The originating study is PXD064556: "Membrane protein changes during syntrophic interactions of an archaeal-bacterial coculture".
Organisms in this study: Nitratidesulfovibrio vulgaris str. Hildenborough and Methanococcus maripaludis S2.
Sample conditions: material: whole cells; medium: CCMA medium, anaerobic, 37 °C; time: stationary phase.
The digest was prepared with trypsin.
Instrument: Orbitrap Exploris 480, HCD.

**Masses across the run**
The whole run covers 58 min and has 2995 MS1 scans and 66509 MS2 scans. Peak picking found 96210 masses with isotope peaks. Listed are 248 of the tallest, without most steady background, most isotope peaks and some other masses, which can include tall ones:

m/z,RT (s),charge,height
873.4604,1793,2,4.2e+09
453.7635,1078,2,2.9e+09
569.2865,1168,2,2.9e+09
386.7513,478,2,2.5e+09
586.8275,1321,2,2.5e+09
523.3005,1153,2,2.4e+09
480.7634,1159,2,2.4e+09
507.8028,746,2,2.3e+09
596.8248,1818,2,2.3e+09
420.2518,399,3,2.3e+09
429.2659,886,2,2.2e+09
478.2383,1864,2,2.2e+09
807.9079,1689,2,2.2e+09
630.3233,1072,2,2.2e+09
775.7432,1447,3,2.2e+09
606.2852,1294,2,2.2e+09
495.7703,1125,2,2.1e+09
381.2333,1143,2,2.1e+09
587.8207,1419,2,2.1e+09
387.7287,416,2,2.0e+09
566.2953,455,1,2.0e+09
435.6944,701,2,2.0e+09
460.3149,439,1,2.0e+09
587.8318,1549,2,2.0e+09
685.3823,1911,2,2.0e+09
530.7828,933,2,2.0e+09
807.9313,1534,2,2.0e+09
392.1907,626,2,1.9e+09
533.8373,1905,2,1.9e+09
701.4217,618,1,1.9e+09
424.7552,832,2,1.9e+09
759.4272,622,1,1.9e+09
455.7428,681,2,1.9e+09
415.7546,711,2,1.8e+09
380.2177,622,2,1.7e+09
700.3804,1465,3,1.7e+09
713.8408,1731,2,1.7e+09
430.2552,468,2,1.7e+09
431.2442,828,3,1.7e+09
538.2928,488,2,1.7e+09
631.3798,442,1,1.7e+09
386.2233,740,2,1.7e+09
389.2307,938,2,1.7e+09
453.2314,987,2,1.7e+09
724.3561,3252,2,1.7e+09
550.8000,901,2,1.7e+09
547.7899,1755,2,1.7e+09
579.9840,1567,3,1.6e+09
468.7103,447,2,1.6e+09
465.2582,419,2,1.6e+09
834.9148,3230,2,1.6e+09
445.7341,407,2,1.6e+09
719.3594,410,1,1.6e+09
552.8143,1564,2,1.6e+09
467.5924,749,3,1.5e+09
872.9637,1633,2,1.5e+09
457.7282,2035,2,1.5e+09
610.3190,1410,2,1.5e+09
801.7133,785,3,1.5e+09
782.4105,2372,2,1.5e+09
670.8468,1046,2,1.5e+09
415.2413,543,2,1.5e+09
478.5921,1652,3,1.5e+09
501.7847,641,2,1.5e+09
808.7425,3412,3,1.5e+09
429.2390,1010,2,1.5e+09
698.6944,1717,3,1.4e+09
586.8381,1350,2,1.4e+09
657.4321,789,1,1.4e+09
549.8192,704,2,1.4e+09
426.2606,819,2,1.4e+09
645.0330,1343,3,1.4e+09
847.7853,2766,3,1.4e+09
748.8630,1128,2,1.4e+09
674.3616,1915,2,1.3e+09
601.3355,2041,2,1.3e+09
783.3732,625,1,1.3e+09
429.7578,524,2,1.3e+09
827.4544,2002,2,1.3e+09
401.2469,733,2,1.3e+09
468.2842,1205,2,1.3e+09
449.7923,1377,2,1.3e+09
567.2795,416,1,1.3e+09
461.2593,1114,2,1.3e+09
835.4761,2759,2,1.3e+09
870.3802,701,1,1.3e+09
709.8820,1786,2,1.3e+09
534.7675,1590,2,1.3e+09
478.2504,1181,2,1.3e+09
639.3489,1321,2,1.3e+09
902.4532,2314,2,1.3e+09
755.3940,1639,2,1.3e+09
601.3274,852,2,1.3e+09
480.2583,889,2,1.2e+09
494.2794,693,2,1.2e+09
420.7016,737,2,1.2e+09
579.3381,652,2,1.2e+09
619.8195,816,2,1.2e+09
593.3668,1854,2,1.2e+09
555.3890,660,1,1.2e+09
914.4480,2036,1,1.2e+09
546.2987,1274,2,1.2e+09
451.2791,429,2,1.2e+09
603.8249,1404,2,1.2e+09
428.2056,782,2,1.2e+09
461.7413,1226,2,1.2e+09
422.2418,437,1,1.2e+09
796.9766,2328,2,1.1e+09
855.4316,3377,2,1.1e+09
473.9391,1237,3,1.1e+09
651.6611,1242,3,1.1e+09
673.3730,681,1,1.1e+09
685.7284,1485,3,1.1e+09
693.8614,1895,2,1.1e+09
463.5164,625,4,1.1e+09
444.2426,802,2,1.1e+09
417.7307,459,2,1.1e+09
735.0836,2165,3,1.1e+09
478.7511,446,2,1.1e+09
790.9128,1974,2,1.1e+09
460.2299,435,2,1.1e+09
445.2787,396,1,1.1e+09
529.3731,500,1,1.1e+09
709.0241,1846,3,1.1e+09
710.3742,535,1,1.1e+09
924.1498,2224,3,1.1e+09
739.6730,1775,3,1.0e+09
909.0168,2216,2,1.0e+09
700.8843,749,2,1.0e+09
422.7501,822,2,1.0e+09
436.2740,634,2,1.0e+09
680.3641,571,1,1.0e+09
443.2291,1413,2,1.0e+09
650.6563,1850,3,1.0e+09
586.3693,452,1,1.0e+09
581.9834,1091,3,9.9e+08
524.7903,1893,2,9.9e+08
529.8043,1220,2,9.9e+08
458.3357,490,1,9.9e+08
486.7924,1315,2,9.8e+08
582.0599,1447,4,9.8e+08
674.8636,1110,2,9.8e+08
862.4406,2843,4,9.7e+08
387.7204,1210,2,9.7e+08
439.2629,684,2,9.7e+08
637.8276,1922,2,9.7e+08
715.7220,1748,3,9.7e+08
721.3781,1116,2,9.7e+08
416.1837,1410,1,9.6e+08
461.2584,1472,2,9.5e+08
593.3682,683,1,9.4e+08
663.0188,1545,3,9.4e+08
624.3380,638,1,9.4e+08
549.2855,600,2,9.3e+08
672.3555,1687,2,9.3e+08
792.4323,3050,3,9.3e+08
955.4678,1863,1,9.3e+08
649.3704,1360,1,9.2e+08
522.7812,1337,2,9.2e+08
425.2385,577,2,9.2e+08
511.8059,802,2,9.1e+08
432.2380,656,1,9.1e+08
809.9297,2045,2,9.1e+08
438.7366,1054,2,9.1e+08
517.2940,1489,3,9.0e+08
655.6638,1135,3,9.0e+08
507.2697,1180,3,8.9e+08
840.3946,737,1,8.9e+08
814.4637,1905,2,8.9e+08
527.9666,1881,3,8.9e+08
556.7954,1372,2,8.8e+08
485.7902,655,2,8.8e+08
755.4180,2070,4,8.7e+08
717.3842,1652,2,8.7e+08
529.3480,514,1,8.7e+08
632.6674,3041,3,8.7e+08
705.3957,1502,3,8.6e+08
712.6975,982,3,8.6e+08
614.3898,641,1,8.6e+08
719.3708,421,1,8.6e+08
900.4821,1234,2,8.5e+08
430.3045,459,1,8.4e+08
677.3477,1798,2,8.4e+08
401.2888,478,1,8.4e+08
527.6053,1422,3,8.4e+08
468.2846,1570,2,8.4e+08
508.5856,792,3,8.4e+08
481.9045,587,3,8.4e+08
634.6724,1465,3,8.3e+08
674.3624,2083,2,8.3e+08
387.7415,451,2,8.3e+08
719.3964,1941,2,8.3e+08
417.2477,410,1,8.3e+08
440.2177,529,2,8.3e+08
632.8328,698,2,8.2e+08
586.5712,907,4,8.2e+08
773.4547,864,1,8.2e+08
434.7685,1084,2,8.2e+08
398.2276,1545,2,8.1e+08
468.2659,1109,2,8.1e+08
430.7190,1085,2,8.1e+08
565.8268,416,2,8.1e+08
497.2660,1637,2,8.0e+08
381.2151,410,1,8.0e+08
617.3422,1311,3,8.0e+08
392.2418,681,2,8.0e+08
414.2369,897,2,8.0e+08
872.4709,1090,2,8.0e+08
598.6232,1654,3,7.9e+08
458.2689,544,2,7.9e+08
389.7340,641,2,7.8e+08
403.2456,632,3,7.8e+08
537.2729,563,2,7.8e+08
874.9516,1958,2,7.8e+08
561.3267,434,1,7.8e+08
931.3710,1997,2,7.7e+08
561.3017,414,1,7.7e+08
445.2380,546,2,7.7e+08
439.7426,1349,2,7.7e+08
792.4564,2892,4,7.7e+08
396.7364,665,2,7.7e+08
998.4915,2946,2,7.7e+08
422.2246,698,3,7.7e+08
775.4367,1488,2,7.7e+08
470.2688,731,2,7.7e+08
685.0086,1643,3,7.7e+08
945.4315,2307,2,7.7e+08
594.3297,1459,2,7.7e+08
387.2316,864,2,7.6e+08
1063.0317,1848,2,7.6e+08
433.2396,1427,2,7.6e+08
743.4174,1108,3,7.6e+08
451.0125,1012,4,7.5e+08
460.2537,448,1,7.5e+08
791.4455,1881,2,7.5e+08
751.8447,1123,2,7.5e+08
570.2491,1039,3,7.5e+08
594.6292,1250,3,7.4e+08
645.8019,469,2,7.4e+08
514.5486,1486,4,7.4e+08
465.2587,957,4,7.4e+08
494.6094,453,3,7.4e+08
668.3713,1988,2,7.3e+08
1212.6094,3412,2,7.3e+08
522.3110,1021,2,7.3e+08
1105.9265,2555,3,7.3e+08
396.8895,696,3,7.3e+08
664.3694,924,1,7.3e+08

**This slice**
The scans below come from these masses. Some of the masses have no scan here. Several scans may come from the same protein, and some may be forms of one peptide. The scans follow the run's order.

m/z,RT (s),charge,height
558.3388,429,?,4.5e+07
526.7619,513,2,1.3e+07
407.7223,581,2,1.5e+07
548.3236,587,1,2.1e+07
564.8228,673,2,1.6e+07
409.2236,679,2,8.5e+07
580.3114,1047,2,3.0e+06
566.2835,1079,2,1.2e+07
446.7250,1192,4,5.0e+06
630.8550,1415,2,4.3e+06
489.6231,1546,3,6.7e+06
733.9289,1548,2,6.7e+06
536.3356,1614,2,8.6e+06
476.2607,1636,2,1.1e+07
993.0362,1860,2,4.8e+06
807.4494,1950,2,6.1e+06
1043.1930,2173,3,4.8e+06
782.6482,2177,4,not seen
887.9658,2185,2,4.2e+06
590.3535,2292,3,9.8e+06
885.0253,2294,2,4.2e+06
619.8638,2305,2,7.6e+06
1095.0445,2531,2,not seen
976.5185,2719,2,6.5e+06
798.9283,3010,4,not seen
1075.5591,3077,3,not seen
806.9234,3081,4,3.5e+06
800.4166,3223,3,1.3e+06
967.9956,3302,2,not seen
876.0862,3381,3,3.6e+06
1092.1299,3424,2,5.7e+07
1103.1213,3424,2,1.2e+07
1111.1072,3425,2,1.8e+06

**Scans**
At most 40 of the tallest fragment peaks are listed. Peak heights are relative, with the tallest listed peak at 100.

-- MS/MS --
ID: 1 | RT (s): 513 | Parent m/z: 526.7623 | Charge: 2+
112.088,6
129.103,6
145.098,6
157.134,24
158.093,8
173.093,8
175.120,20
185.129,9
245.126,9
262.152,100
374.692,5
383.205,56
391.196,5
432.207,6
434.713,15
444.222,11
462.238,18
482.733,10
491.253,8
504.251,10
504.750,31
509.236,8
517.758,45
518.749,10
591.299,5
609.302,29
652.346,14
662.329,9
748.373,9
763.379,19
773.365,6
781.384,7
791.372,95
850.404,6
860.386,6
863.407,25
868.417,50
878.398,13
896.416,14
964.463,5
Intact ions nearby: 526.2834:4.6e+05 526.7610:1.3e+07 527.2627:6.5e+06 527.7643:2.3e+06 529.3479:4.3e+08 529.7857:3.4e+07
Sequence: ATDRFAESR, 0.99
Protein: UDP-N-acetylmuramoylalanine--D-glutamate ligase (murD, Q728U6, Nitratidesulfovibrio vulgaris)
Assignments: y1 (175.120), y2 (262.152), y3 (391.196), y4 (462.238), y5 (609.302), y6(2+) (383.205), b2 (173.093), b4 (444.222), b6 (662.329), b7 (791.372), b8 (878.398), y1-NH3 (158.093), y2-NH3 (245.126), y6-NH3 (748.373), y6-NH3(2+) (374.692), y7-NH3 (863.407), y7-NH3(2+) (432.207), y8-NH3(2+) (482.733), b7-H2O (773.365), b8-H2O (860.386), a2 (145.098), a7 (763.379), a8 (850.404), precursor-H2O(2+) (517.758), R-NH3 immonium (112.088)

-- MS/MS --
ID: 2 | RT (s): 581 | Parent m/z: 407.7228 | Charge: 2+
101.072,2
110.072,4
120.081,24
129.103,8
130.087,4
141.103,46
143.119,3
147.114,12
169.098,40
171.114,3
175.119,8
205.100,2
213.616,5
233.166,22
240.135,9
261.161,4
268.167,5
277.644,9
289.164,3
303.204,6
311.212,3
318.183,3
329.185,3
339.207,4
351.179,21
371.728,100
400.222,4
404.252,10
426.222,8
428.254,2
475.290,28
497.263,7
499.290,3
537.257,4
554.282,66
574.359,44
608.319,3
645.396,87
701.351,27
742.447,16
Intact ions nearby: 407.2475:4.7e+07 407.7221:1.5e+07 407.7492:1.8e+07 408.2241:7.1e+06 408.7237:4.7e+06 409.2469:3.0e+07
Sequence: LFGAHNR, 0.99
Protein: UDP-N-acetylmuramoylalanine--D-glutamate ligase (murD, Q728U6, Nitratidesulfovibrio vulgaris)
Assignments: y1 (175.119), y2 (289.164), y3 (426.222), y4 (497.263), y5 (554.282), y5(2+) (277.644), y6 (701.351), y6(2+) (351.179), b2 (261.161), b3 (318.183), y5-NH3 (537.257), a2 (233.166), H immonium (110.072), F immonium (120.081)
Probably co-isolated: APAVATGVK (2+), giving y1 (147.114), b2 (169.098), b3 (240.135), y3 (303.204), b4 (339.207), y4 (404.252), y5 (475.290), y6 (574.359), y7 (645.396), y8 (742.447)

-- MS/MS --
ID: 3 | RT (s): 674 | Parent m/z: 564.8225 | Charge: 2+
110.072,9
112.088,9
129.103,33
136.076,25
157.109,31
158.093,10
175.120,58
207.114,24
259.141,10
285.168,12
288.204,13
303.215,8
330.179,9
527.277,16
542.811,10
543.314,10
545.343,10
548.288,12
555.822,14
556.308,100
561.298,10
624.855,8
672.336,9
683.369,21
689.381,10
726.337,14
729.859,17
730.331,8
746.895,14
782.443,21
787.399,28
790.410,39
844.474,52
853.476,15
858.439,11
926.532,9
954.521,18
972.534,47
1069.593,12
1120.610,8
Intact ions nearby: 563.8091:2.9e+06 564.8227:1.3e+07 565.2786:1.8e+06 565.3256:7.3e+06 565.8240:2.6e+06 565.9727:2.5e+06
Sequence: RQPMAVVATR, 0.99
Protein: Riboflavin biosynthesis protein RibD (ribD, Q72CT2, Nitratidesulfovibrio vulgaris)
Assignments: y1 (175.120), y5 (545.343), y8 (844.474), y9 (972.534), b2 (285.168), b6 (683.369), b7 (782.443), b8 (853.476), b9 (954.521), y1-H2O (157.109), y1-NH3 (158.093), y2-NH3 (259.141), y3-NH3 (330.179), a9 (926.532), precursor-H2O(2+) (555.822), precursor-NH3(2+) (556.308), R-NH3 immonium (112.088)

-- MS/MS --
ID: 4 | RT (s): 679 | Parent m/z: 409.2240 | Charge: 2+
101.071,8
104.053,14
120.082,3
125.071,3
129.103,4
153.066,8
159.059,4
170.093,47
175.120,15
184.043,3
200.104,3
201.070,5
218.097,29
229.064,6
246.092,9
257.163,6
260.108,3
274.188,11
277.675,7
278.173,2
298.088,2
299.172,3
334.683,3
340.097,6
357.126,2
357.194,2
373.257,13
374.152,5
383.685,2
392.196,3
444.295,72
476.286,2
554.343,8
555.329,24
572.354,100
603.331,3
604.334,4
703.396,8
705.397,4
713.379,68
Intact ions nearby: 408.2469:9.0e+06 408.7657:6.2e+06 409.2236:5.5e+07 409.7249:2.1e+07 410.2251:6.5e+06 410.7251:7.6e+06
Sequence: NMQAVVR, 0.99
Protein: Endoribonuclease, L-PSP family (DVU_0620, Q72EF8, Nitratidesulfovibrio vulgaris)
Assignments: y1 (175.120), y2 (274.188), y3 (373.257), y4 (444.295), y5 (572.354), y6 (703.396), b2 (246.092), b3 (374.152), y2-NH3 (257.163), y5-NH3 (555.329), b2-NH3 (229.064), b3-NH3 (357.126), a2 (218.097), internal QA (200.104), internal MQ (260.108), internal QAV (299.172), Q immonium (101.071), M immonium (104.053)

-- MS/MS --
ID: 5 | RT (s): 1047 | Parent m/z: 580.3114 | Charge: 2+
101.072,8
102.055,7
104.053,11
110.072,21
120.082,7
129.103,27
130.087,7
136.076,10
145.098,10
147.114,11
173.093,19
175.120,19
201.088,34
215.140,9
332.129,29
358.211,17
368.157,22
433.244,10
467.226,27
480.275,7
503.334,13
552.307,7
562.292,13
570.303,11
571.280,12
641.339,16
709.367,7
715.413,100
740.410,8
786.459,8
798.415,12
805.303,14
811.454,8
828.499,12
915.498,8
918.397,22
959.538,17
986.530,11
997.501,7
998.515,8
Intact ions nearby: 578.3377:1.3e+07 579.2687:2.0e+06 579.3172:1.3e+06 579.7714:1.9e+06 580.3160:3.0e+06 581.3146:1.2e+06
Sequence: AEMLPDKLSR, 0.99
Protein: tRNA-2-methylthio-N(6)-dimethylallyladenosine synthase (miaB, Q72DE5, Nitratidesulfovibrio vulgaris)
Assignments: y1 (175.120), y4 (503.334), y6 (715.413), y6(2+) (358.211), y7 (828.499), y8 (959.538), y8(2+) (480.275), b2 (201.088), b3 (332.129), a2 (173.093), E immonium (102.055), M immonium (104.053)

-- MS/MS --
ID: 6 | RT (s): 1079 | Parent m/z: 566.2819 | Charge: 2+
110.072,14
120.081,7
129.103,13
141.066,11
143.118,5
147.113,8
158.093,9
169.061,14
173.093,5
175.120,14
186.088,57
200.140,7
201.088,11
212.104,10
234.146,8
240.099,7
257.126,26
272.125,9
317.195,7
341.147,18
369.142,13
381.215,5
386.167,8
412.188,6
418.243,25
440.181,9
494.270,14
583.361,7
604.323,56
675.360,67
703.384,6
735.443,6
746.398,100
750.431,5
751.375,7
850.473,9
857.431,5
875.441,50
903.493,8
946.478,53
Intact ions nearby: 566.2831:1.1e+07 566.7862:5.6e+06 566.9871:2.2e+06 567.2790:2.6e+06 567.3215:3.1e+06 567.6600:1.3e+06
Sequence: ANAEAAWTAAR, 0.99
Protein: UDP-N-acetylmuramoylalanine--D-glutamate ligase (murD, Q728U6, Nitratidesulfovibrio vulgaris)
Assignments: y1 (175.120), y3 (317.195), y4 (418.243), y5 (604.323), y6 (675.360), y7 (746.398), y8 (875.441), y9 (946.478), b2 (186.088), b3 (257.126), b4 (386.167), y8-H2O (857.431), b2-NH3 (169.061), b3-NH3 (240.099), b4-NH3 (369.142), b5-NH3 (440.181), a2 (158.093), internal TA (173.093), internal AE (201.088), internal AEA (272.125)

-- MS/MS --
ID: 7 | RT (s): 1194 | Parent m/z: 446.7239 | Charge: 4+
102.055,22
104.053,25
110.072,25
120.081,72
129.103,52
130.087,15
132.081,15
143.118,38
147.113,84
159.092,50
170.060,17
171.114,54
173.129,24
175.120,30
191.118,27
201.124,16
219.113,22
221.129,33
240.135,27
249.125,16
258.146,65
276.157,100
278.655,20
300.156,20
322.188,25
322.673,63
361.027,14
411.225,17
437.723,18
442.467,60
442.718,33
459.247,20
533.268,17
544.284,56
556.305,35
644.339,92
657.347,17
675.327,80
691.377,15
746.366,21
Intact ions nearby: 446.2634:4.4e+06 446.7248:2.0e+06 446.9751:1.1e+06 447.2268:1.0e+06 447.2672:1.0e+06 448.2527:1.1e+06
Sequence: WGHVKEQFDTPHFR, 0.90
Protein: Uncharacterized protein (MMP0549, Q6LZS5, Methanococcus maripaludis)
Assignments: y1 (175.120), y2 (322.188), y3 (459.247), y4 (556.305), y4(2+) (278.655), y5 (657.347), y13(3+) (533.268), precursor-NH3(4+) (442.467), E immonium (102.055), H immonium (110.072), F immonium (120.081), W immonium (159.092), precursor-NH3(4+) M+1 (442.718)

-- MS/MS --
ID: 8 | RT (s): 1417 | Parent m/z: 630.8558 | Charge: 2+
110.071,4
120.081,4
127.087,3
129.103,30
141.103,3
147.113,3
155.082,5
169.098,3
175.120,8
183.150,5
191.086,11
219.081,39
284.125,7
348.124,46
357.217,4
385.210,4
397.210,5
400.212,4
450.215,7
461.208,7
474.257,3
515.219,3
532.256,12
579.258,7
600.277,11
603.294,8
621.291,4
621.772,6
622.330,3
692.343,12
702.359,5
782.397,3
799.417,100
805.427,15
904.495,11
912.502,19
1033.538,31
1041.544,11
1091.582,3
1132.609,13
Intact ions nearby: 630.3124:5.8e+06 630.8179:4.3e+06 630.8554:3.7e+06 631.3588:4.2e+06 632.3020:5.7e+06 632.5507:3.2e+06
Sequence: KVEVLLEGMSR, 0.99
Protein: tRNA-2-methylthio-N(6)-dimethylallyladenosine synthase (miaB, Q72DE5, Nitratidesulfovibrio vulgaris)
Assignments: y1 (175.120), y4 (450.215), y5 (579.258), y6 (692.343), y7 (805.427), y8 (904.495), y9 (1033.538), y10 (1132.609), b3 (357.217)
Probably co-isolated: M(ox)AELPVAPMER (2+), giving b2 (219.081), b3 (348.124), b4 (461.208), y4 (532.256), y5 (603.294), y6 (702.359), y7 (799.417), y8 (912.502), y9 (1041.544)

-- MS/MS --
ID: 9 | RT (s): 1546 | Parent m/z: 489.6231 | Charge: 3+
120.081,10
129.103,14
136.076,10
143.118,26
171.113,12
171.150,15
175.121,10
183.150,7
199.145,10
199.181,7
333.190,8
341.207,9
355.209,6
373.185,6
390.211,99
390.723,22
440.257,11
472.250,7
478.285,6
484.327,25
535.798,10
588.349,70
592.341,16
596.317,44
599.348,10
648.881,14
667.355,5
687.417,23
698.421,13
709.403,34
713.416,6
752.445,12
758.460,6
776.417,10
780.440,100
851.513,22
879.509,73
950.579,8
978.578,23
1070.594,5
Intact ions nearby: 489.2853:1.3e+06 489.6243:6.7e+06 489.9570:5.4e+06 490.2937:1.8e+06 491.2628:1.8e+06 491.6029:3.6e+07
Sequence: GIRPGDIAVVVGTGR, 0.99
Protein: UDP-N-acetylmuramoylalanine--D-glutamate ligase (murD, Q728U6, Nitratidesulfovibrio vulgaris)
Assignments: y1 (175.121), y3 (333.190), y4 (390.211), y6 (588.349), y7 (687.417), y8 (758.460), y13(2+) (648.881), b2 (171.113), b6 (596.317), b7 (709.403), b7(2+) (355.209), b8 (780.440), b8(2+) (390.723), b9 (879.509), b9(2+) (440.257), b10 (978.578), y4-NH3 (373.185), y5-NH3 (472.250), a2 (143.118), a8 (752.445), a9 (851.513), a10 (950.579), internal VV-CO (171.150), internal VV (199.145)

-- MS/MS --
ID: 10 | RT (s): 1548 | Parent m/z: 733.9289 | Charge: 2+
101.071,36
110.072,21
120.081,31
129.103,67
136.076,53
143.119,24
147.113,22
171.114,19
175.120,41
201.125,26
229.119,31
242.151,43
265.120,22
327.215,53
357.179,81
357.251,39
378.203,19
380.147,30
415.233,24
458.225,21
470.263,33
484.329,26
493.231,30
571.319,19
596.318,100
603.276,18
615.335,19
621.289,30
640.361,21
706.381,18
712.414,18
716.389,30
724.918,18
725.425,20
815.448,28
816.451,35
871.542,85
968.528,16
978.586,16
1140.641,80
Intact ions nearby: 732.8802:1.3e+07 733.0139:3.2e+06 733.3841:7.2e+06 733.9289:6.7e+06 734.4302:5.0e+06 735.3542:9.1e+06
Same neutral mass as scan 9, in a different charge state and at about the same time. The peaks in common include that scan's b2, b6, b10 and y1.
Sequence: GIRPGDIAVVVGTGR, 0.90
Protein: UDP-N-acetylmuramoylalanine--D-glutamate ligase (murD, Q728U6, Nitratidesulfovibrio vulgaris)
Assignments: y1 (175.120), y9 (871.542), y12 (1140.641), b2 (171.114), b3 (327.215), b6 (596.318), b10 (978.586), y6-NH3 (571.319), y13-NH3(2+) (640.361), a2 (143.119), precursor-H2O(2+) (724.918), internal GDIA (357.179), precursor-H2O(2+) M+1 (725.425)

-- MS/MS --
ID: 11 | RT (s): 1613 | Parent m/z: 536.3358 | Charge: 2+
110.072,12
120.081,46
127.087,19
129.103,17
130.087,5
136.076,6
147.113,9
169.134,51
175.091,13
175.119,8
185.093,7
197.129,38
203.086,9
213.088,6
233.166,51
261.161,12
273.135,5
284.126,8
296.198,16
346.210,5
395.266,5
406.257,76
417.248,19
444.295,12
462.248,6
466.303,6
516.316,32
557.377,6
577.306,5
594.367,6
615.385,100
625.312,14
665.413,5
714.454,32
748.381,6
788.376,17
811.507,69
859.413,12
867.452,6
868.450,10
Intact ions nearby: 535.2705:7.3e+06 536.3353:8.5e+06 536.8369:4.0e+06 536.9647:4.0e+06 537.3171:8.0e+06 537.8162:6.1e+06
Sequence: FLPVVVAQAK, 0.99
Protein: tRNA-2-methylthio-N(6)-dimethylallyladenosine synthase (miaB, Q72DE5, Nitratidesulfovibrio vulgaris)
Assignments: y1 (147.113), y3 (346.210), y4 (417.248), y5 (516.316), y6 (615.385), y7 (714.454), y8 (811.507), y8(2+) (406.257), b2 (261.161), y1-H2O (129.103), y1-NH3 (130.087), a2 (233.166), internal PV-CO (169.134), internal PV (197.129), internal PVV (296.198), internal PVVV (395.266), internal PVVVA (466.303), internal PVVVAQ (594.367), F immonium (120.081)

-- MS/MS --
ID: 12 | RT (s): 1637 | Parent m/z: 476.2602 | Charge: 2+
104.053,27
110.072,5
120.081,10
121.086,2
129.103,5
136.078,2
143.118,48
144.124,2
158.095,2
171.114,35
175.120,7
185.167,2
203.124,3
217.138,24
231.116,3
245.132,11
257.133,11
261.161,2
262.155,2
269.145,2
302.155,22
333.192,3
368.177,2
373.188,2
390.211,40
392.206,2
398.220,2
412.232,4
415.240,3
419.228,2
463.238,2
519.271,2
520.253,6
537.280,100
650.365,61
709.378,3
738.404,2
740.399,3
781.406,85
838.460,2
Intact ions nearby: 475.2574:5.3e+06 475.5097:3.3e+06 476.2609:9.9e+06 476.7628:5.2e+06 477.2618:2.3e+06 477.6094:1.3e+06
Sequence: AVMLFGASR, 0.99
Protein: UDP-N-acetylmuramoylalanine--D-glutamate ligase (murD, Q728U6, Nitratidesulfovibrio vulgaris)
Assignments: y1 (175.120), y2 (262.155), y3 (333.192), y4 (390.211), y5 (537.280), y5(2+) (269.145), y6 (650.365), y7 (781.406), b2 (171.114), b3 (302.155), b4 (415.240), y1-NH3 (158.095), y4-NH3 (373.188), y5-H2O (519.271), y5-NH3 (520.253), a2 (143.118), internal VM-CO (203.124), internal ML-CO (217.138), internal VM (231.116), internal ML (245.132), internal LF (261.161), M immonium (104.053), F immonium (120.081), F immonium M+1 (121.086)

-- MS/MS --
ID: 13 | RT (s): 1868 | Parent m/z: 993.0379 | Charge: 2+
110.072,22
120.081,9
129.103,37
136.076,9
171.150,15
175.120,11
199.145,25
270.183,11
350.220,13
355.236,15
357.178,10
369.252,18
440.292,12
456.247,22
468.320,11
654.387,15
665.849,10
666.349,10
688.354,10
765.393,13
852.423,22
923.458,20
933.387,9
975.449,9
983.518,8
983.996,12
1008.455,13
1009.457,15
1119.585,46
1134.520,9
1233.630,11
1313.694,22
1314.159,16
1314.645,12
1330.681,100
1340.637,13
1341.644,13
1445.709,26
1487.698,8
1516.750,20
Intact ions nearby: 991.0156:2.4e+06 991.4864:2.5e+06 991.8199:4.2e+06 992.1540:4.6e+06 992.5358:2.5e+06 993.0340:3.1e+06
Sequence: VVVGLADPNPVASGGAEYLR picked at isotope +1, 0.99
Protein: Riboflavin biosynthesis protein RibD (ribD, Q72CT2, Nitratidesulfovibrio vulgaris)
Assignments: y1 (175.120), y7 (765.393), y8 (852.423), y9 (923.458), y11 (1119.585), y12 (1233.630), y13 (1330.681), y13(2+) (665.849), y14 (1445.709), y15 (1516.750), b2 (199.145), b4 (355.236), b5 (468.320), b7 (654.387), a2 (171.150), internal VGL (270.183), internal GLAD (357.178), internal VVGL (369.252), Y immonium (136.076), y13(2+) M+1 (666.349)

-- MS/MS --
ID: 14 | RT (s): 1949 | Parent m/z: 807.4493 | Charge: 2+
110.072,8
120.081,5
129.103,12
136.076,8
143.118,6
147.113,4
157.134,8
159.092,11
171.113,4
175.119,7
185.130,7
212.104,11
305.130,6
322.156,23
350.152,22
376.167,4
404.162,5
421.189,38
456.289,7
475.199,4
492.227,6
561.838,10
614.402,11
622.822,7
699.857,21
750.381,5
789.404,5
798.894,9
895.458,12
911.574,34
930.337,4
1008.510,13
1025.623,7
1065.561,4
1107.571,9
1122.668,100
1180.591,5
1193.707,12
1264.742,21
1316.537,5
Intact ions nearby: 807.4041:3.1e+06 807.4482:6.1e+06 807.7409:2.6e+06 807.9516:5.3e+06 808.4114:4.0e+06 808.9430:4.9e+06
Sequence: WYAAPNPTVGAVLVR, 0.99
Protein: Riboflavin biosynthesis protein RibD (ribD, Q72CT2, Nitratidesulfovibrio vulgaris)
Assignments: y1 (175.119), y6 (614.402), y9 (911.574), y9(2+) (456.289), y10 (1025.623), y11 (1122.668), y11(2+) (561.838), y12 (1193.707), y13 (1264.742), b2 (350.152), b3 (421.189), b4 (492.227), a2 (322.156), internal AV-CO (143.118), internal AV (171.113), internal PN (212.104), Y immonium (136.076), W immonium (159.092)

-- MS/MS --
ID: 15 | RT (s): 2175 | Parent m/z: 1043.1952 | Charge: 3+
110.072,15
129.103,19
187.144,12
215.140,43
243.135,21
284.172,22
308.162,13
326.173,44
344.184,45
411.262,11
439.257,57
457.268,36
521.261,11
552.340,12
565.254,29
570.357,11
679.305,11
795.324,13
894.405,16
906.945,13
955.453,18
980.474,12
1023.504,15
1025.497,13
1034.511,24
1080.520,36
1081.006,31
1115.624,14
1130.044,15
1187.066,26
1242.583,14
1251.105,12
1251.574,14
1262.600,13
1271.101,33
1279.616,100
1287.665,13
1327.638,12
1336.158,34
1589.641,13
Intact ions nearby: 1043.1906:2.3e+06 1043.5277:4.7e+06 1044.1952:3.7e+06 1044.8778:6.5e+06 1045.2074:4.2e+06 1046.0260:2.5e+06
Sequence: EITLLGQNVNSFGQDSHGDGTTFAQLLHK, 0.90
Protein: tRNA-2-methylthio-N(6)-dimethylallyladenosine synthase (miaB, Q72DE5, Nitratidesulfovibrio vulgaris)
Assignments: y2 (284.172), y10 (1115.624), y12 (1287.665), y19(2+) (1023.504), y20(2+) (1080.520), y21(2+) (1130.044), y22(2+) (1187.066), y23(2+) (1251.105), y24(2+) (1279.616), y25(2+) (1336.158), b2 (243.135), b3 (344.184), b4 (457.268), b5 (570.357), y1-H2O (129.103), y23-NH3(2+) (1242.583), y24-NH3(2+) (1271.101), y25-NH3(2+) (1327.638), b3-H2O (326.173), b4-H2O (439.257), b5-H2O (552.340), a2 (215.140), H immonium (110.072)

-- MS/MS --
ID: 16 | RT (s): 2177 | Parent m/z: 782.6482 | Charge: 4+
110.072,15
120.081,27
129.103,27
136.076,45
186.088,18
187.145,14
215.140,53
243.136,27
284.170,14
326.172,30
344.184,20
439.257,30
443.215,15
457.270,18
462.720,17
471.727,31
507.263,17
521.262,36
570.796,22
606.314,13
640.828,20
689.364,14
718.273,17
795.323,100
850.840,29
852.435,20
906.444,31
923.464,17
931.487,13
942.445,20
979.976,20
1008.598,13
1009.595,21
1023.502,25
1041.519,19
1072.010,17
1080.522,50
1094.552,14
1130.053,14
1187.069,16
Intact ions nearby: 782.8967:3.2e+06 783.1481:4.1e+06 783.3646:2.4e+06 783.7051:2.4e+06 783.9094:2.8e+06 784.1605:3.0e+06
Same neutral mass as scan 15, at another charge and at about the same time. Recurring here: scan 15's b2, b3, b4, y2, y19(2+), y20(2+), y21(2+) and y22(2+).
Sequence: EITLLGQNVNSFGQDSHGDGTTFAQLLHK, 0.90
Protein: tRNA-2-methylthio-N(6)-dimethylallyladenosine synthase (miaB, Q72DE5, Nitratidesulfovibrio vulgaris)
Assignments: y2 (284.170), y17(2+) (906.444), y18(2+) (979.976), y19(2+) (1023.502), y20(2+) (1080.522), y21(2+) (1130.053), y22(2+) (1187.069), b2 (243.136), b3 (344.184), b4 (457.270), y1-H2O (129.103), y20-NH3(2+) (1072.010), b3-H2O (326.172), b4-H2O (439.257), a2 (215.140), internal GQ (186.088), H immonium (110.072), F immonium (120.081)

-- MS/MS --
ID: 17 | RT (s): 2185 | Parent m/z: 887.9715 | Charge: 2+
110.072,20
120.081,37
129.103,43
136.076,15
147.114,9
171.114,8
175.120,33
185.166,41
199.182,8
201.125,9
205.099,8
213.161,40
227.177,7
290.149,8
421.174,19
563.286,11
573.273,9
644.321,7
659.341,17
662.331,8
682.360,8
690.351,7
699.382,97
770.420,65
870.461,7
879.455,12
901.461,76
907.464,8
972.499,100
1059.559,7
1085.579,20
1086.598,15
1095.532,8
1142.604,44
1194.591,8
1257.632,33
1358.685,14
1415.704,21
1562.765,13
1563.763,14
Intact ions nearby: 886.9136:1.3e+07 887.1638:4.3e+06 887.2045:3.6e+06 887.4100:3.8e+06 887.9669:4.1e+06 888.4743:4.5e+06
Sequence: LVFGTDGLAMAPQALDR, 0.99
Protein: tRNA-2-methylthio-N(6)-dimethylallyladenosine synthase (miaB, Q72DE5, Nitratidesulfovibrio vulgaris)
Assignments: y1 (175.120), y2 (290.149), y6 (699.382), y7 (770.420), y8 (901.461), y9 (972.499), y10 (1085.579), y11 (1142.604), y12 (1257.632), y13 (1358.685), y14 (1415.704), y15 (1562.765), b2 (213.161), b7 (690.351), y6-NH3 (682.360), a2 (185.166), precursor-NH3(2+) (879.455), internal GL (171.114), internal FG (205.099), internal FGTD (421.174), F immonium (120.081), y15 M+1 (1563.763)

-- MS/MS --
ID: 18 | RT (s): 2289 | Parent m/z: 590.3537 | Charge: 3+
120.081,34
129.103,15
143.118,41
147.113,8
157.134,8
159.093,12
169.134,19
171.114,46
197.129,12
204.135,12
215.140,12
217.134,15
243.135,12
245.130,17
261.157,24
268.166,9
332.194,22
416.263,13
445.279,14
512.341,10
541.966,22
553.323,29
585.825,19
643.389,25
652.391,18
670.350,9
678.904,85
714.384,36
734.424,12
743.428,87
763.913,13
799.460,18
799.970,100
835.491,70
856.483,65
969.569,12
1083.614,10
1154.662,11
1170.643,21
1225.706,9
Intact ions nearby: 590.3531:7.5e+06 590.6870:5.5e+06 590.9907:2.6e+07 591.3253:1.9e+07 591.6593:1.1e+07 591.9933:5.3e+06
Sequence: VALEAFDRPVLLLAGGK, 0.99
Protein: UDP-N-acetylmuramoylalanine--D-glutamate ligase (murD, Q728U6, Nitratidesulfovibrio vulgaris)
Assignments: y1 (147.113), y2 (204.135), y3 (261.157), y4 (332.194), y5 (445.279), y10(2+) (512.341), y12(2+) (643.389), y13(2+) (678.904), y14(2+) (743.428), y15(2+) (799.970), y16(2+) (835.491), b2 (171.114), y1-H2O (129.103), y14-H2O(2+) (734.424), a2 (143.118), internal PV-CO (169.134), internal PV (197.129), internal LE-CO (215.140), internal LE (243.135), F immonium (120.081)
Probably co-isolated: FPVAWSNIGFVHLQR (3+), giving b2 (245.130), y3 (416.263), y4 (553.323), y5 (652.391), y6 (799.460), y7 (856.483), y8 (969.569), y9 (1083.614), y10 (1170.643)

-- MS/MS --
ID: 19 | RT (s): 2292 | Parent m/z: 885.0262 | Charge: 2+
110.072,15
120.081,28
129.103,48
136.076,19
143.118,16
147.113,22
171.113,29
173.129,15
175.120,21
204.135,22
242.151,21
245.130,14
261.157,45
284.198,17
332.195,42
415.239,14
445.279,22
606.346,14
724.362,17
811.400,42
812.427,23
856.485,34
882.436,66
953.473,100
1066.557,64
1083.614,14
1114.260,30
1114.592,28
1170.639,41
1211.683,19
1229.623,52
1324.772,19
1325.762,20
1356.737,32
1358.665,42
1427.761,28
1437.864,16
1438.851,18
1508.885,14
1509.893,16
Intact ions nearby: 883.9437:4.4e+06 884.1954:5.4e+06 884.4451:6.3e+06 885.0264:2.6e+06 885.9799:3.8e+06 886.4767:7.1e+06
Same neutral mass as scan 18, in a different charge state and at about the same time. Recurring here: scan 18's b2, y1, y2, y3, y4 and y5.
Sequence: VALEAFDRPVLLLAGGK, 0.99
Protein: UDP-N-acetylmuramoylalanine--D-glutamate ligase (murD, Q728U6, Nitratidesulfovibrio vulgaris)
Assignments: y1 (147.113), y2 (204.135), y3 (261.157), y4 (332.195), y5 (445.279), b2 (171.113), b3 (284.198), b11 (1211.683), b11(2+) (606.346), b12 (1324.772), b13 (1437.864), b14 (1508.885), y1-H2O (129.103), a2 (143.118), internal LAG (242.151), F immonium (120.081), b14 M+1 (1509.893)
Probably co-isolated: FPVAWSNIGFVHLQR (2+), giving y1 (175.120), b2 (245.130), b4 (415.239), y7 (856.485), y9 (1083.614), y10 (1170.639), y12 (1427.761)

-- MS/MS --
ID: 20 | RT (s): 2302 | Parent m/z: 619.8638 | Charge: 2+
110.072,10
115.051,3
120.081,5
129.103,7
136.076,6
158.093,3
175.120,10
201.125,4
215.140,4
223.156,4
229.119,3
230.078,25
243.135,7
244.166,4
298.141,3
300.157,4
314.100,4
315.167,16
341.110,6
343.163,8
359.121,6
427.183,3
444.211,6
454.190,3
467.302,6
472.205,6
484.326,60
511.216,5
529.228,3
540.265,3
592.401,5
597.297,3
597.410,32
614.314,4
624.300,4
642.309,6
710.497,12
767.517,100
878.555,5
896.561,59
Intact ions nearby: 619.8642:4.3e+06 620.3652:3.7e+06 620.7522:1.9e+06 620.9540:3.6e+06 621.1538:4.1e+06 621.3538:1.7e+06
Sequence: GGDLEGLIPLVR, 0.99
Protein: UDP-N-acetylmuramoylalanine--D-glutamate ligase (murD, Q728U6, Nitratidesulfovibrio vulgaris)
Assignments: y1 (175.120), y4 (484.326), y5 (597.410), y6 (710.497), y7 (767.517), y8 (896.561), b2 (115.051), b3 (230.078), b4 (343.163), b5 (472.205), b6 (529.228), b7 (642.309), y1-NH3 (158.093), y4-NH3 (467.302), y8-H2O (878.555), b6-H2O (511.216), b7-H2O (624.300), a4 (315.167), a5 (444.211), a7 (614.314), internal DL-CO (201.125), internal LE-CO (215.140), internal DL (229.119), internal LE (243.135), internal LEG (300.157)

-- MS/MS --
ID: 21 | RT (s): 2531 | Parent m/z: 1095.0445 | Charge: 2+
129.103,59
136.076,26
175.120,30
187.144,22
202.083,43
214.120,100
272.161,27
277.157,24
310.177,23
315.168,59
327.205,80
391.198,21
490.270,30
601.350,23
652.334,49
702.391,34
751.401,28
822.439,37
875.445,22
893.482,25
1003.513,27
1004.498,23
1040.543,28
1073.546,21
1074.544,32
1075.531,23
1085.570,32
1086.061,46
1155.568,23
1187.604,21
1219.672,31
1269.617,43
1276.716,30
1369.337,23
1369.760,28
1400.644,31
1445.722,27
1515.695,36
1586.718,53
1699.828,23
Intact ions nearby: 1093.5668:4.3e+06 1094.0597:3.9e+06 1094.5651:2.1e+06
Sequence: VNIYLADMNDFAAVNEVYK, 0.99
Protein: Endoribonuclease, L-PSP family (DVU_0620, Q72EF8, Nitratidesulfovibrio vulgaris)
Assignments: y2 (310.177), y5 (652.334), y6 (751.401), y7 (822.439), y8 (893.482), y9 (1040.543), y10 (1155.568), y11 (1269.617), y12 (1400.644), y13 (1515.695), y14 (1586.718), y15 (1699.828), b2 (214.120), b3 (327.205), b4 (490.270), y1-H2O (129.103), internal IY (277.157), internal NIY (391.198), Y immonium (136.076)

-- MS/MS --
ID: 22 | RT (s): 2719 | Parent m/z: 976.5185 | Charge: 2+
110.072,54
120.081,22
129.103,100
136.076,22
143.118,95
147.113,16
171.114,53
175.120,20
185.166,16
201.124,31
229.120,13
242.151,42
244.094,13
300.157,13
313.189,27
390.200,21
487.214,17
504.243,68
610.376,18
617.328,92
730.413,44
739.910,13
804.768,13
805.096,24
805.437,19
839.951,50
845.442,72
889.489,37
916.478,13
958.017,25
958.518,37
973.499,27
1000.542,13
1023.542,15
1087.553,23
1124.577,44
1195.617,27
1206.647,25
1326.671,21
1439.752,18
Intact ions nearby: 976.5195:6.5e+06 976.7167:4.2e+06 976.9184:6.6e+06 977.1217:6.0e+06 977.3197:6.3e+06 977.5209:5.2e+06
Sequence: QGEVVLMAPATASFDLFR, 0.90
Protein: UDP-N-acetylmuramoylalanine--D-glutamate ligase (murD, Q728U6, Nitratidesulfovibrio vulgaris)
Assignments: y1 (175.120), y10 (1124.577), y11 (1195.617), y12 (1326.671), y13 (1439.752), F immonium (120.081)

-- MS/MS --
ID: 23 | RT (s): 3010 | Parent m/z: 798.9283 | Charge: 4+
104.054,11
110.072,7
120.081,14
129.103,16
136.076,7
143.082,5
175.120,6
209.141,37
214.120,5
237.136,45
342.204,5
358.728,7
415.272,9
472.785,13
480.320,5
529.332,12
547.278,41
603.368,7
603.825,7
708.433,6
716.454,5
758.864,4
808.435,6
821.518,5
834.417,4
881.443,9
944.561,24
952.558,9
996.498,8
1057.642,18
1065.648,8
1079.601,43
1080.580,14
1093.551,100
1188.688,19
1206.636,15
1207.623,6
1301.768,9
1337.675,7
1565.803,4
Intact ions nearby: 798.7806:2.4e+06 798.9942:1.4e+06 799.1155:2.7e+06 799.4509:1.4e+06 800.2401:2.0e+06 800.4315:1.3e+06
Sequence: unassigned

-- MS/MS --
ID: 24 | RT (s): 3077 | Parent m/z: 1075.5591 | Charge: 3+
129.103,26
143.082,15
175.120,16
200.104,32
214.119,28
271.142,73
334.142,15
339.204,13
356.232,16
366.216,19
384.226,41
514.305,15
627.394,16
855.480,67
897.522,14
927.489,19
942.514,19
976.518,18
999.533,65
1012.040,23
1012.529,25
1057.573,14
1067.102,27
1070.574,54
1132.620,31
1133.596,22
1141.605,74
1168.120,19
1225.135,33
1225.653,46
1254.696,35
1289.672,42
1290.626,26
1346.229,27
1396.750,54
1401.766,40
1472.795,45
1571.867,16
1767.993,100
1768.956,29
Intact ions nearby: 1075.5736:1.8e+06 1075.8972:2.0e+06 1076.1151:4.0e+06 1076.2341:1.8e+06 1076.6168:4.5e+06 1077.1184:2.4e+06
Sequence: EFGVTLENALQAVATFAPMPHRLEQVAER, 0.90
Protein: UDP-N-acetylmuramoylalanine--D-glutamate ligase (murD, Q728U6, Nitratidesulfovibrio vulgaris)
Assignments: y1 (175.120), y17(2+) (976.518), y18(2+) (1012.040), y20(2+) (1132.620), y21(2+) (1168.120), y22(2+) (1225.135), y23(2+) (1289.672), y24(2+) (1346.229), y25(2+) (1396.750), b3 (334.142)
Probably co-isolated: QAAIPVVAFIAAGSPPMILER (2+), giving b2 (200.104), b3 (271.142), b4 (384.226), y7 (855.480), b9 (897.522), y8 (942.514), y9 (999.533), y10 (1070.574), y11 (1141.605), y12 (1254.696), y13 (1401.766), y14 (1472.795), y15 (1571.867), y17 (1767.993)

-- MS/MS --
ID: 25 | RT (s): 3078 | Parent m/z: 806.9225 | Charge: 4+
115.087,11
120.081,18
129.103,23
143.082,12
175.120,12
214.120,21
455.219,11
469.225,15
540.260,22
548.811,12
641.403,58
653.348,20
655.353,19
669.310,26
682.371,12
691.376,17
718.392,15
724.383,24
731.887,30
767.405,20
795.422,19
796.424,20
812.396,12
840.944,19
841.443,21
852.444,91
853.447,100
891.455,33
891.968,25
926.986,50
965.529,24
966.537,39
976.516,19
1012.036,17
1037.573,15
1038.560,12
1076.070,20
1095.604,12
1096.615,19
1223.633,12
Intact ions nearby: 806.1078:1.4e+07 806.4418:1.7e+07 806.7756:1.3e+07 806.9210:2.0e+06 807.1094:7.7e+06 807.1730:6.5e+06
Same neutral mass as scan 24, in a different charge state and at about the same time. Shared peaks include scan 24's y1, y17(2+) and y18(2+).
Sequence: EFGVTLENALQAVATFAPMPHRLEQVAER, 0.90
Protein: UDP-N-acetylmuramoylalanine--D-glutamate ligase (murD, Q728U6, Nitratidesulfovibrio vulgaris)
Assignments: y1 (175.120), y12(2+) (731.887), y13(2+) (767.405), y14(2+) (840.944), y16(2+) (926.986), y17(2+) (976.516), y18(2+) (1012.036), y19(2+) (1076.070), F immonium (120.081), y14(2+) M+1 (841.443)
Probably co-isolated: KVNVTVPVEEVDAALGAAIAMYR (3+), giving y3 (469.225), y4 (540.260), b6 (641.403), y5 (653.348), y6 (724.383), y7 (795.422), y8 (852.444), y9 (965.529), b10 (1095.604)

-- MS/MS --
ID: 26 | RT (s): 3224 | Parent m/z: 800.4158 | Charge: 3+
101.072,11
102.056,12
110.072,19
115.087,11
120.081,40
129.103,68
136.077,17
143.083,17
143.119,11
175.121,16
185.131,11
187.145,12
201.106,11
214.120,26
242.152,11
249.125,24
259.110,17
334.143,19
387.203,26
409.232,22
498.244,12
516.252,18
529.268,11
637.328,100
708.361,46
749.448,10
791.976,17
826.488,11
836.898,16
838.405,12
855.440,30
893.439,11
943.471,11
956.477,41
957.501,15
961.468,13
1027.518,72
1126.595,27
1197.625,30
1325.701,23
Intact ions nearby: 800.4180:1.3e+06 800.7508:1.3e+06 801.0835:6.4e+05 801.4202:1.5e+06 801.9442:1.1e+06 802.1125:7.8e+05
Sequence: EFGVTLENALQAVATFAPMPHR, 0.99
Protein: UDP-N-acetylmuramoylalanine--D-glutamate ligase (murD, Q728U6, Nitratidesulfovibrio vulgaris)
Assignments: y1 (175.121), y3 (409.232), y5 (637.328), y6 (708.361), y7 (855.440), y8 (956.477), y9 (1027.518), y10 (1126.595), y11 (1197.625), y12 (1325.701), b3 (334.143), b9 (961.468), y7-NH3 (838.405), b2-H2O (259.110), b5-H2O (516.252), b9-H2O (943.471), a1 (102.056), a2 (249.125), internal AL (185.131), internal LQ (242.152), Q immonium (101.072), H immonium (110.072), F immonium (120.081)

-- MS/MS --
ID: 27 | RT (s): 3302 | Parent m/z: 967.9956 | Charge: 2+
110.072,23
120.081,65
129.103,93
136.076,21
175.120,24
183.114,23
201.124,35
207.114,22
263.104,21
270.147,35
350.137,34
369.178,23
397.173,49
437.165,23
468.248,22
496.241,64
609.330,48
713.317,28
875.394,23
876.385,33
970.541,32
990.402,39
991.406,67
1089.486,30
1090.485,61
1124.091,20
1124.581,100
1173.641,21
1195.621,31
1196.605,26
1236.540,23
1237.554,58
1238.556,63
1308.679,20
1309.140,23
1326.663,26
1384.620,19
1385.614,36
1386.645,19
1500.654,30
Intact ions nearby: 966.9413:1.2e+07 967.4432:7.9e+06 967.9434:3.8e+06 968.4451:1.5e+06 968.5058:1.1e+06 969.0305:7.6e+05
Compared with scan 22, this peptide measures about 17.05 Da lighter. Shared peaks include that scan's y1, y10, y11 and y12.
Sequence: (pyro)-QGEVVLMAPATASFDLFR, 0.90
Protein: UDP-N-acetylmuramoylalanine--D-glutamate ligase (murD, Q728U6, Nitratidesulfovibrio vulgaris)
Assignments: y1 (175.120), y10 (1124.581), y11 (1195.621), y12 (1326.663), b4 (397.173), b5 (496.241), b6 (609.330), a4 (369.178), a5 (468.248), internal PAT (270.147), internal SFD (350.137), F immonium (120.081)

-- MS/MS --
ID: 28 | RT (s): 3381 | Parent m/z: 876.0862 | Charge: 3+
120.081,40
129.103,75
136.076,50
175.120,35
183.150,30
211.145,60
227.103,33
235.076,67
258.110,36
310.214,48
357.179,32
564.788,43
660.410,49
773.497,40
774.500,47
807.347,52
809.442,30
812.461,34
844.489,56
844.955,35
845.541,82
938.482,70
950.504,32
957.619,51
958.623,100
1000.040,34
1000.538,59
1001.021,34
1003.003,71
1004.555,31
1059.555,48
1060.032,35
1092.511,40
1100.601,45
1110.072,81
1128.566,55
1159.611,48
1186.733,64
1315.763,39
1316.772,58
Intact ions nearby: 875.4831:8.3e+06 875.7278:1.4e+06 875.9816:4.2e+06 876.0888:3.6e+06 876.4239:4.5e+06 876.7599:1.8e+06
Sequence: not identified

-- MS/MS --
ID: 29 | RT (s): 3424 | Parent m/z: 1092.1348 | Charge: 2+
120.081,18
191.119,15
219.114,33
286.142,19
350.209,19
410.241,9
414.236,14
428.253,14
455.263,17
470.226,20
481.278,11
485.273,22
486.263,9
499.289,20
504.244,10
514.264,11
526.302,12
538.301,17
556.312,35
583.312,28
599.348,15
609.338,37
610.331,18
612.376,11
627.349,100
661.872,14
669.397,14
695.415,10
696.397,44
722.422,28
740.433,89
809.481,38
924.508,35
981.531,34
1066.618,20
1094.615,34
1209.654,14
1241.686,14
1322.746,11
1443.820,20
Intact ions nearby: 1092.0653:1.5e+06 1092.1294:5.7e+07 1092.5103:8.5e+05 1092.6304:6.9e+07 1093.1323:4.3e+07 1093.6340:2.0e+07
Sequence: TAIQAAALPLGSDILIDGIFAL, 0.90
Protein: Endoribonuclease, L-PSP family (DVU_0620, Q72EF8, Nitratidesulfovibrio vulgaris)
Assignments: y3 (350.209), y14 (1443.820), b4 (414.236), b5 (485.273), b6 (556.312), b7 (627.349), b8 (740.433), b12 (1094.615), b13 (1209.654), b14 (1322.746), b6-H2O (538.301), b7-H2O (609.338), b8-H2O (722.422), internal FA-CO (191.119), internal FA (219.114), internal IDG (286.142), internal PLGSD (470.226), internal PLGSDI (583.312), F immonium (120.081)

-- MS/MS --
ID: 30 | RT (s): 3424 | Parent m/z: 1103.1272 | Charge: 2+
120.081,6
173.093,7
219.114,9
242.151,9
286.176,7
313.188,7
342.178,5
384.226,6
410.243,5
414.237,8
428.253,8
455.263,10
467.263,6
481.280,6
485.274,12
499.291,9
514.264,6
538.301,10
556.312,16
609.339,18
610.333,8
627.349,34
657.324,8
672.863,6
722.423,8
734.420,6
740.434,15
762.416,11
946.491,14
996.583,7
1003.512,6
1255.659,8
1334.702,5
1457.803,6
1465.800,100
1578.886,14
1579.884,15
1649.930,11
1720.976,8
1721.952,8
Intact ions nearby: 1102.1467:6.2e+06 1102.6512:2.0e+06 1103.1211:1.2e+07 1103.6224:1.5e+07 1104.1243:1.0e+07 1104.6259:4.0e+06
Sequence: unknown

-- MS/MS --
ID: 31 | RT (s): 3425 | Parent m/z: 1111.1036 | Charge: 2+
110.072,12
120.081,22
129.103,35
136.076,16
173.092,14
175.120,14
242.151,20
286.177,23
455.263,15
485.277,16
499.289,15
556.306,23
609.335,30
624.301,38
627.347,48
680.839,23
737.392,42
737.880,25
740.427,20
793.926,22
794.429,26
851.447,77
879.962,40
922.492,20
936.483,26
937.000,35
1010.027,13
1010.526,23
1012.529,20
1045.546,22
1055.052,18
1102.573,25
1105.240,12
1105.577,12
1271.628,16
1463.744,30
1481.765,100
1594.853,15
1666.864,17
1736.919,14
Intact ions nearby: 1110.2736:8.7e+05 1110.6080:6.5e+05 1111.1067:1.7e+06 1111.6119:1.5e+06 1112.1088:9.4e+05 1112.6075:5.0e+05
Sequence: TAIQAAALPLGSDILIDGIFAL with a potassium ion in place of a proton (+37.956 Da); the site is not settled, 0.40; alternatively anything else, 0.60
Protein: Endoribonuclease, L-PSP family (DVU_0620, Q72EF8, Nitratidesulfovibrio vulgaris), if the peptide is right
Assignments: y12 (1271.628), y14 (1481.765), y15 (1594.853), y17 (1736.919), b2 (173.092), b3 (286.177), b5 (485.277), b6 (556.306), b7 (627.347), b8 (740.427), y14-H2O (1463.744), b7-H2O (609.335), precursor-NH3(2+) (1102.573), internal IQ (242.151), F immonium (120.081)

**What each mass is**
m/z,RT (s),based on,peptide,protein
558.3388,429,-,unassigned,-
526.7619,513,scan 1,ATDRFAESR,murD
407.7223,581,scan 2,LFGAHNR,murD
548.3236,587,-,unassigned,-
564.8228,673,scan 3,RQPMAVVATR,ribD
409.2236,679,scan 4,NMQAVVR,"Endoribonuclease, L-PSP family (Q72EF8)"
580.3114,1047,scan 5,AEMLPDKLSR,miaB
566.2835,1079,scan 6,ANAEAAWTAAR,murD
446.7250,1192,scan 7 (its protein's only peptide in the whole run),WGHVKEQFDTPHFR,Uncharacterized protein (Q6LZS5) (rests on one peptide)
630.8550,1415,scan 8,KVEVLLEGMSR,miaB
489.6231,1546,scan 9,GIRPGDIAVVVGTGR,murD
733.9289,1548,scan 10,GIRPGDIAVVVGTGR,murD
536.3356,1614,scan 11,FLPVVVAQAK,miaB
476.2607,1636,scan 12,AVMLFGASR,murD
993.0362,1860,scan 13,VVVGLADPNPVASGGAEYLR picked at isotope +1,ribD
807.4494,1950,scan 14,WYAAPNPTVGAVLVR,ribD
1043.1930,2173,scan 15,EITLLGQNVNSFGQDSHGDGTTFAQLLHK,miaB
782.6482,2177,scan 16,EITLLGQNVNSFGQDSHGDGTTFAQLLHK,miaB
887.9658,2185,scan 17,LVFGTDGLAMAPQALDR,miaB
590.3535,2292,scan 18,VALEAFDRPVLLLAGGK,murD
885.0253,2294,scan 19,VALEAFDRPVLLLAGGK,murD
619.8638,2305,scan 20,GGDLEGLIPLVR,murD
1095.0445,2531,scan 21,VNIYLADMNDFAAVNEVYK,"Endoribonuclease, L-PSP family (Q72EF8)"
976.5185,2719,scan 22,QGEVVLMAPATASFDLFR,murD
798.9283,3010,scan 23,unassigned,-
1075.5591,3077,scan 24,EFGVTLENALQAVATFAPMPHRLEQVAER,murD
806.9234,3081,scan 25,EFGVTLENALQAVATFAPMPHRLEQVAER,murD
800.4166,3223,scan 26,EFGVTLENALQAVATFAPMPHR,murD
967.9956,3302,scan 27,(pyro)-QGEVVLMAPATASFDLFR,murD
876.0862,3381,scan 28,unassigned,-
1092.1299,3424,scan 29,TAIQAAALPLGSDILIDGIFAL,"Endoribonuclease, L-PSP family (Q72EF8)"
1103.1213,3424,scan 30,unassigned,-
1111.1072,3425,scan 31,TAIQAAALPLGSDILIDGIFAL with a potassium ion in place of a proton (+37.956 Da) (unlocalised) (only a guess),"Endoribonuclease, L-PSP family (Q72EF8), if the peptide is right"

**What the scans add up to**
- Scans 1, 2, 6, 9, 10, 12, 18, 19, 20, 22, 24, 25, 26 and 27: 10 peptides of UDP-N-acetylmuramoylalanine--D-glutamate ligase (murD, Q728U6, Nitratidesulfovibrio vulgaris). These scans cover residues 10-24, 250-305, 324-340, 343-354, 359-367 and 399-416 of its 433 residues.
- Scans 3, 13 and 14: 3 peptides of Riboflavin biosynthesis protein RibD (ribD, Q72CT2, Nitratidesulfovibrio vulgaris). These scans cover residues 21-35, 101-120 and 222-231 of its 377 residues.
- Scans 4, 21 and 29: 3 peptides of Endoribonuclease, L-PSP family (DVU_0620, Q72EF8, Nitratidesulfovibrio vulgaris). These scans cover residues 59-65, 77-95 and 106-127 of its 127 residues. Scan 31 may belong here too.
- Scans 5, 8, 11, 15, 16 and 17: 5 peptides of tRNA-2-methylthio-N(6)-dimethylallyladenosine synthase (miaB, Q72DE5, Nitratidesulfovibrio vulgaris). These scans cover residues 100-116, 196-224, 346-355, 384-394 and 427-436 of its 449 residues.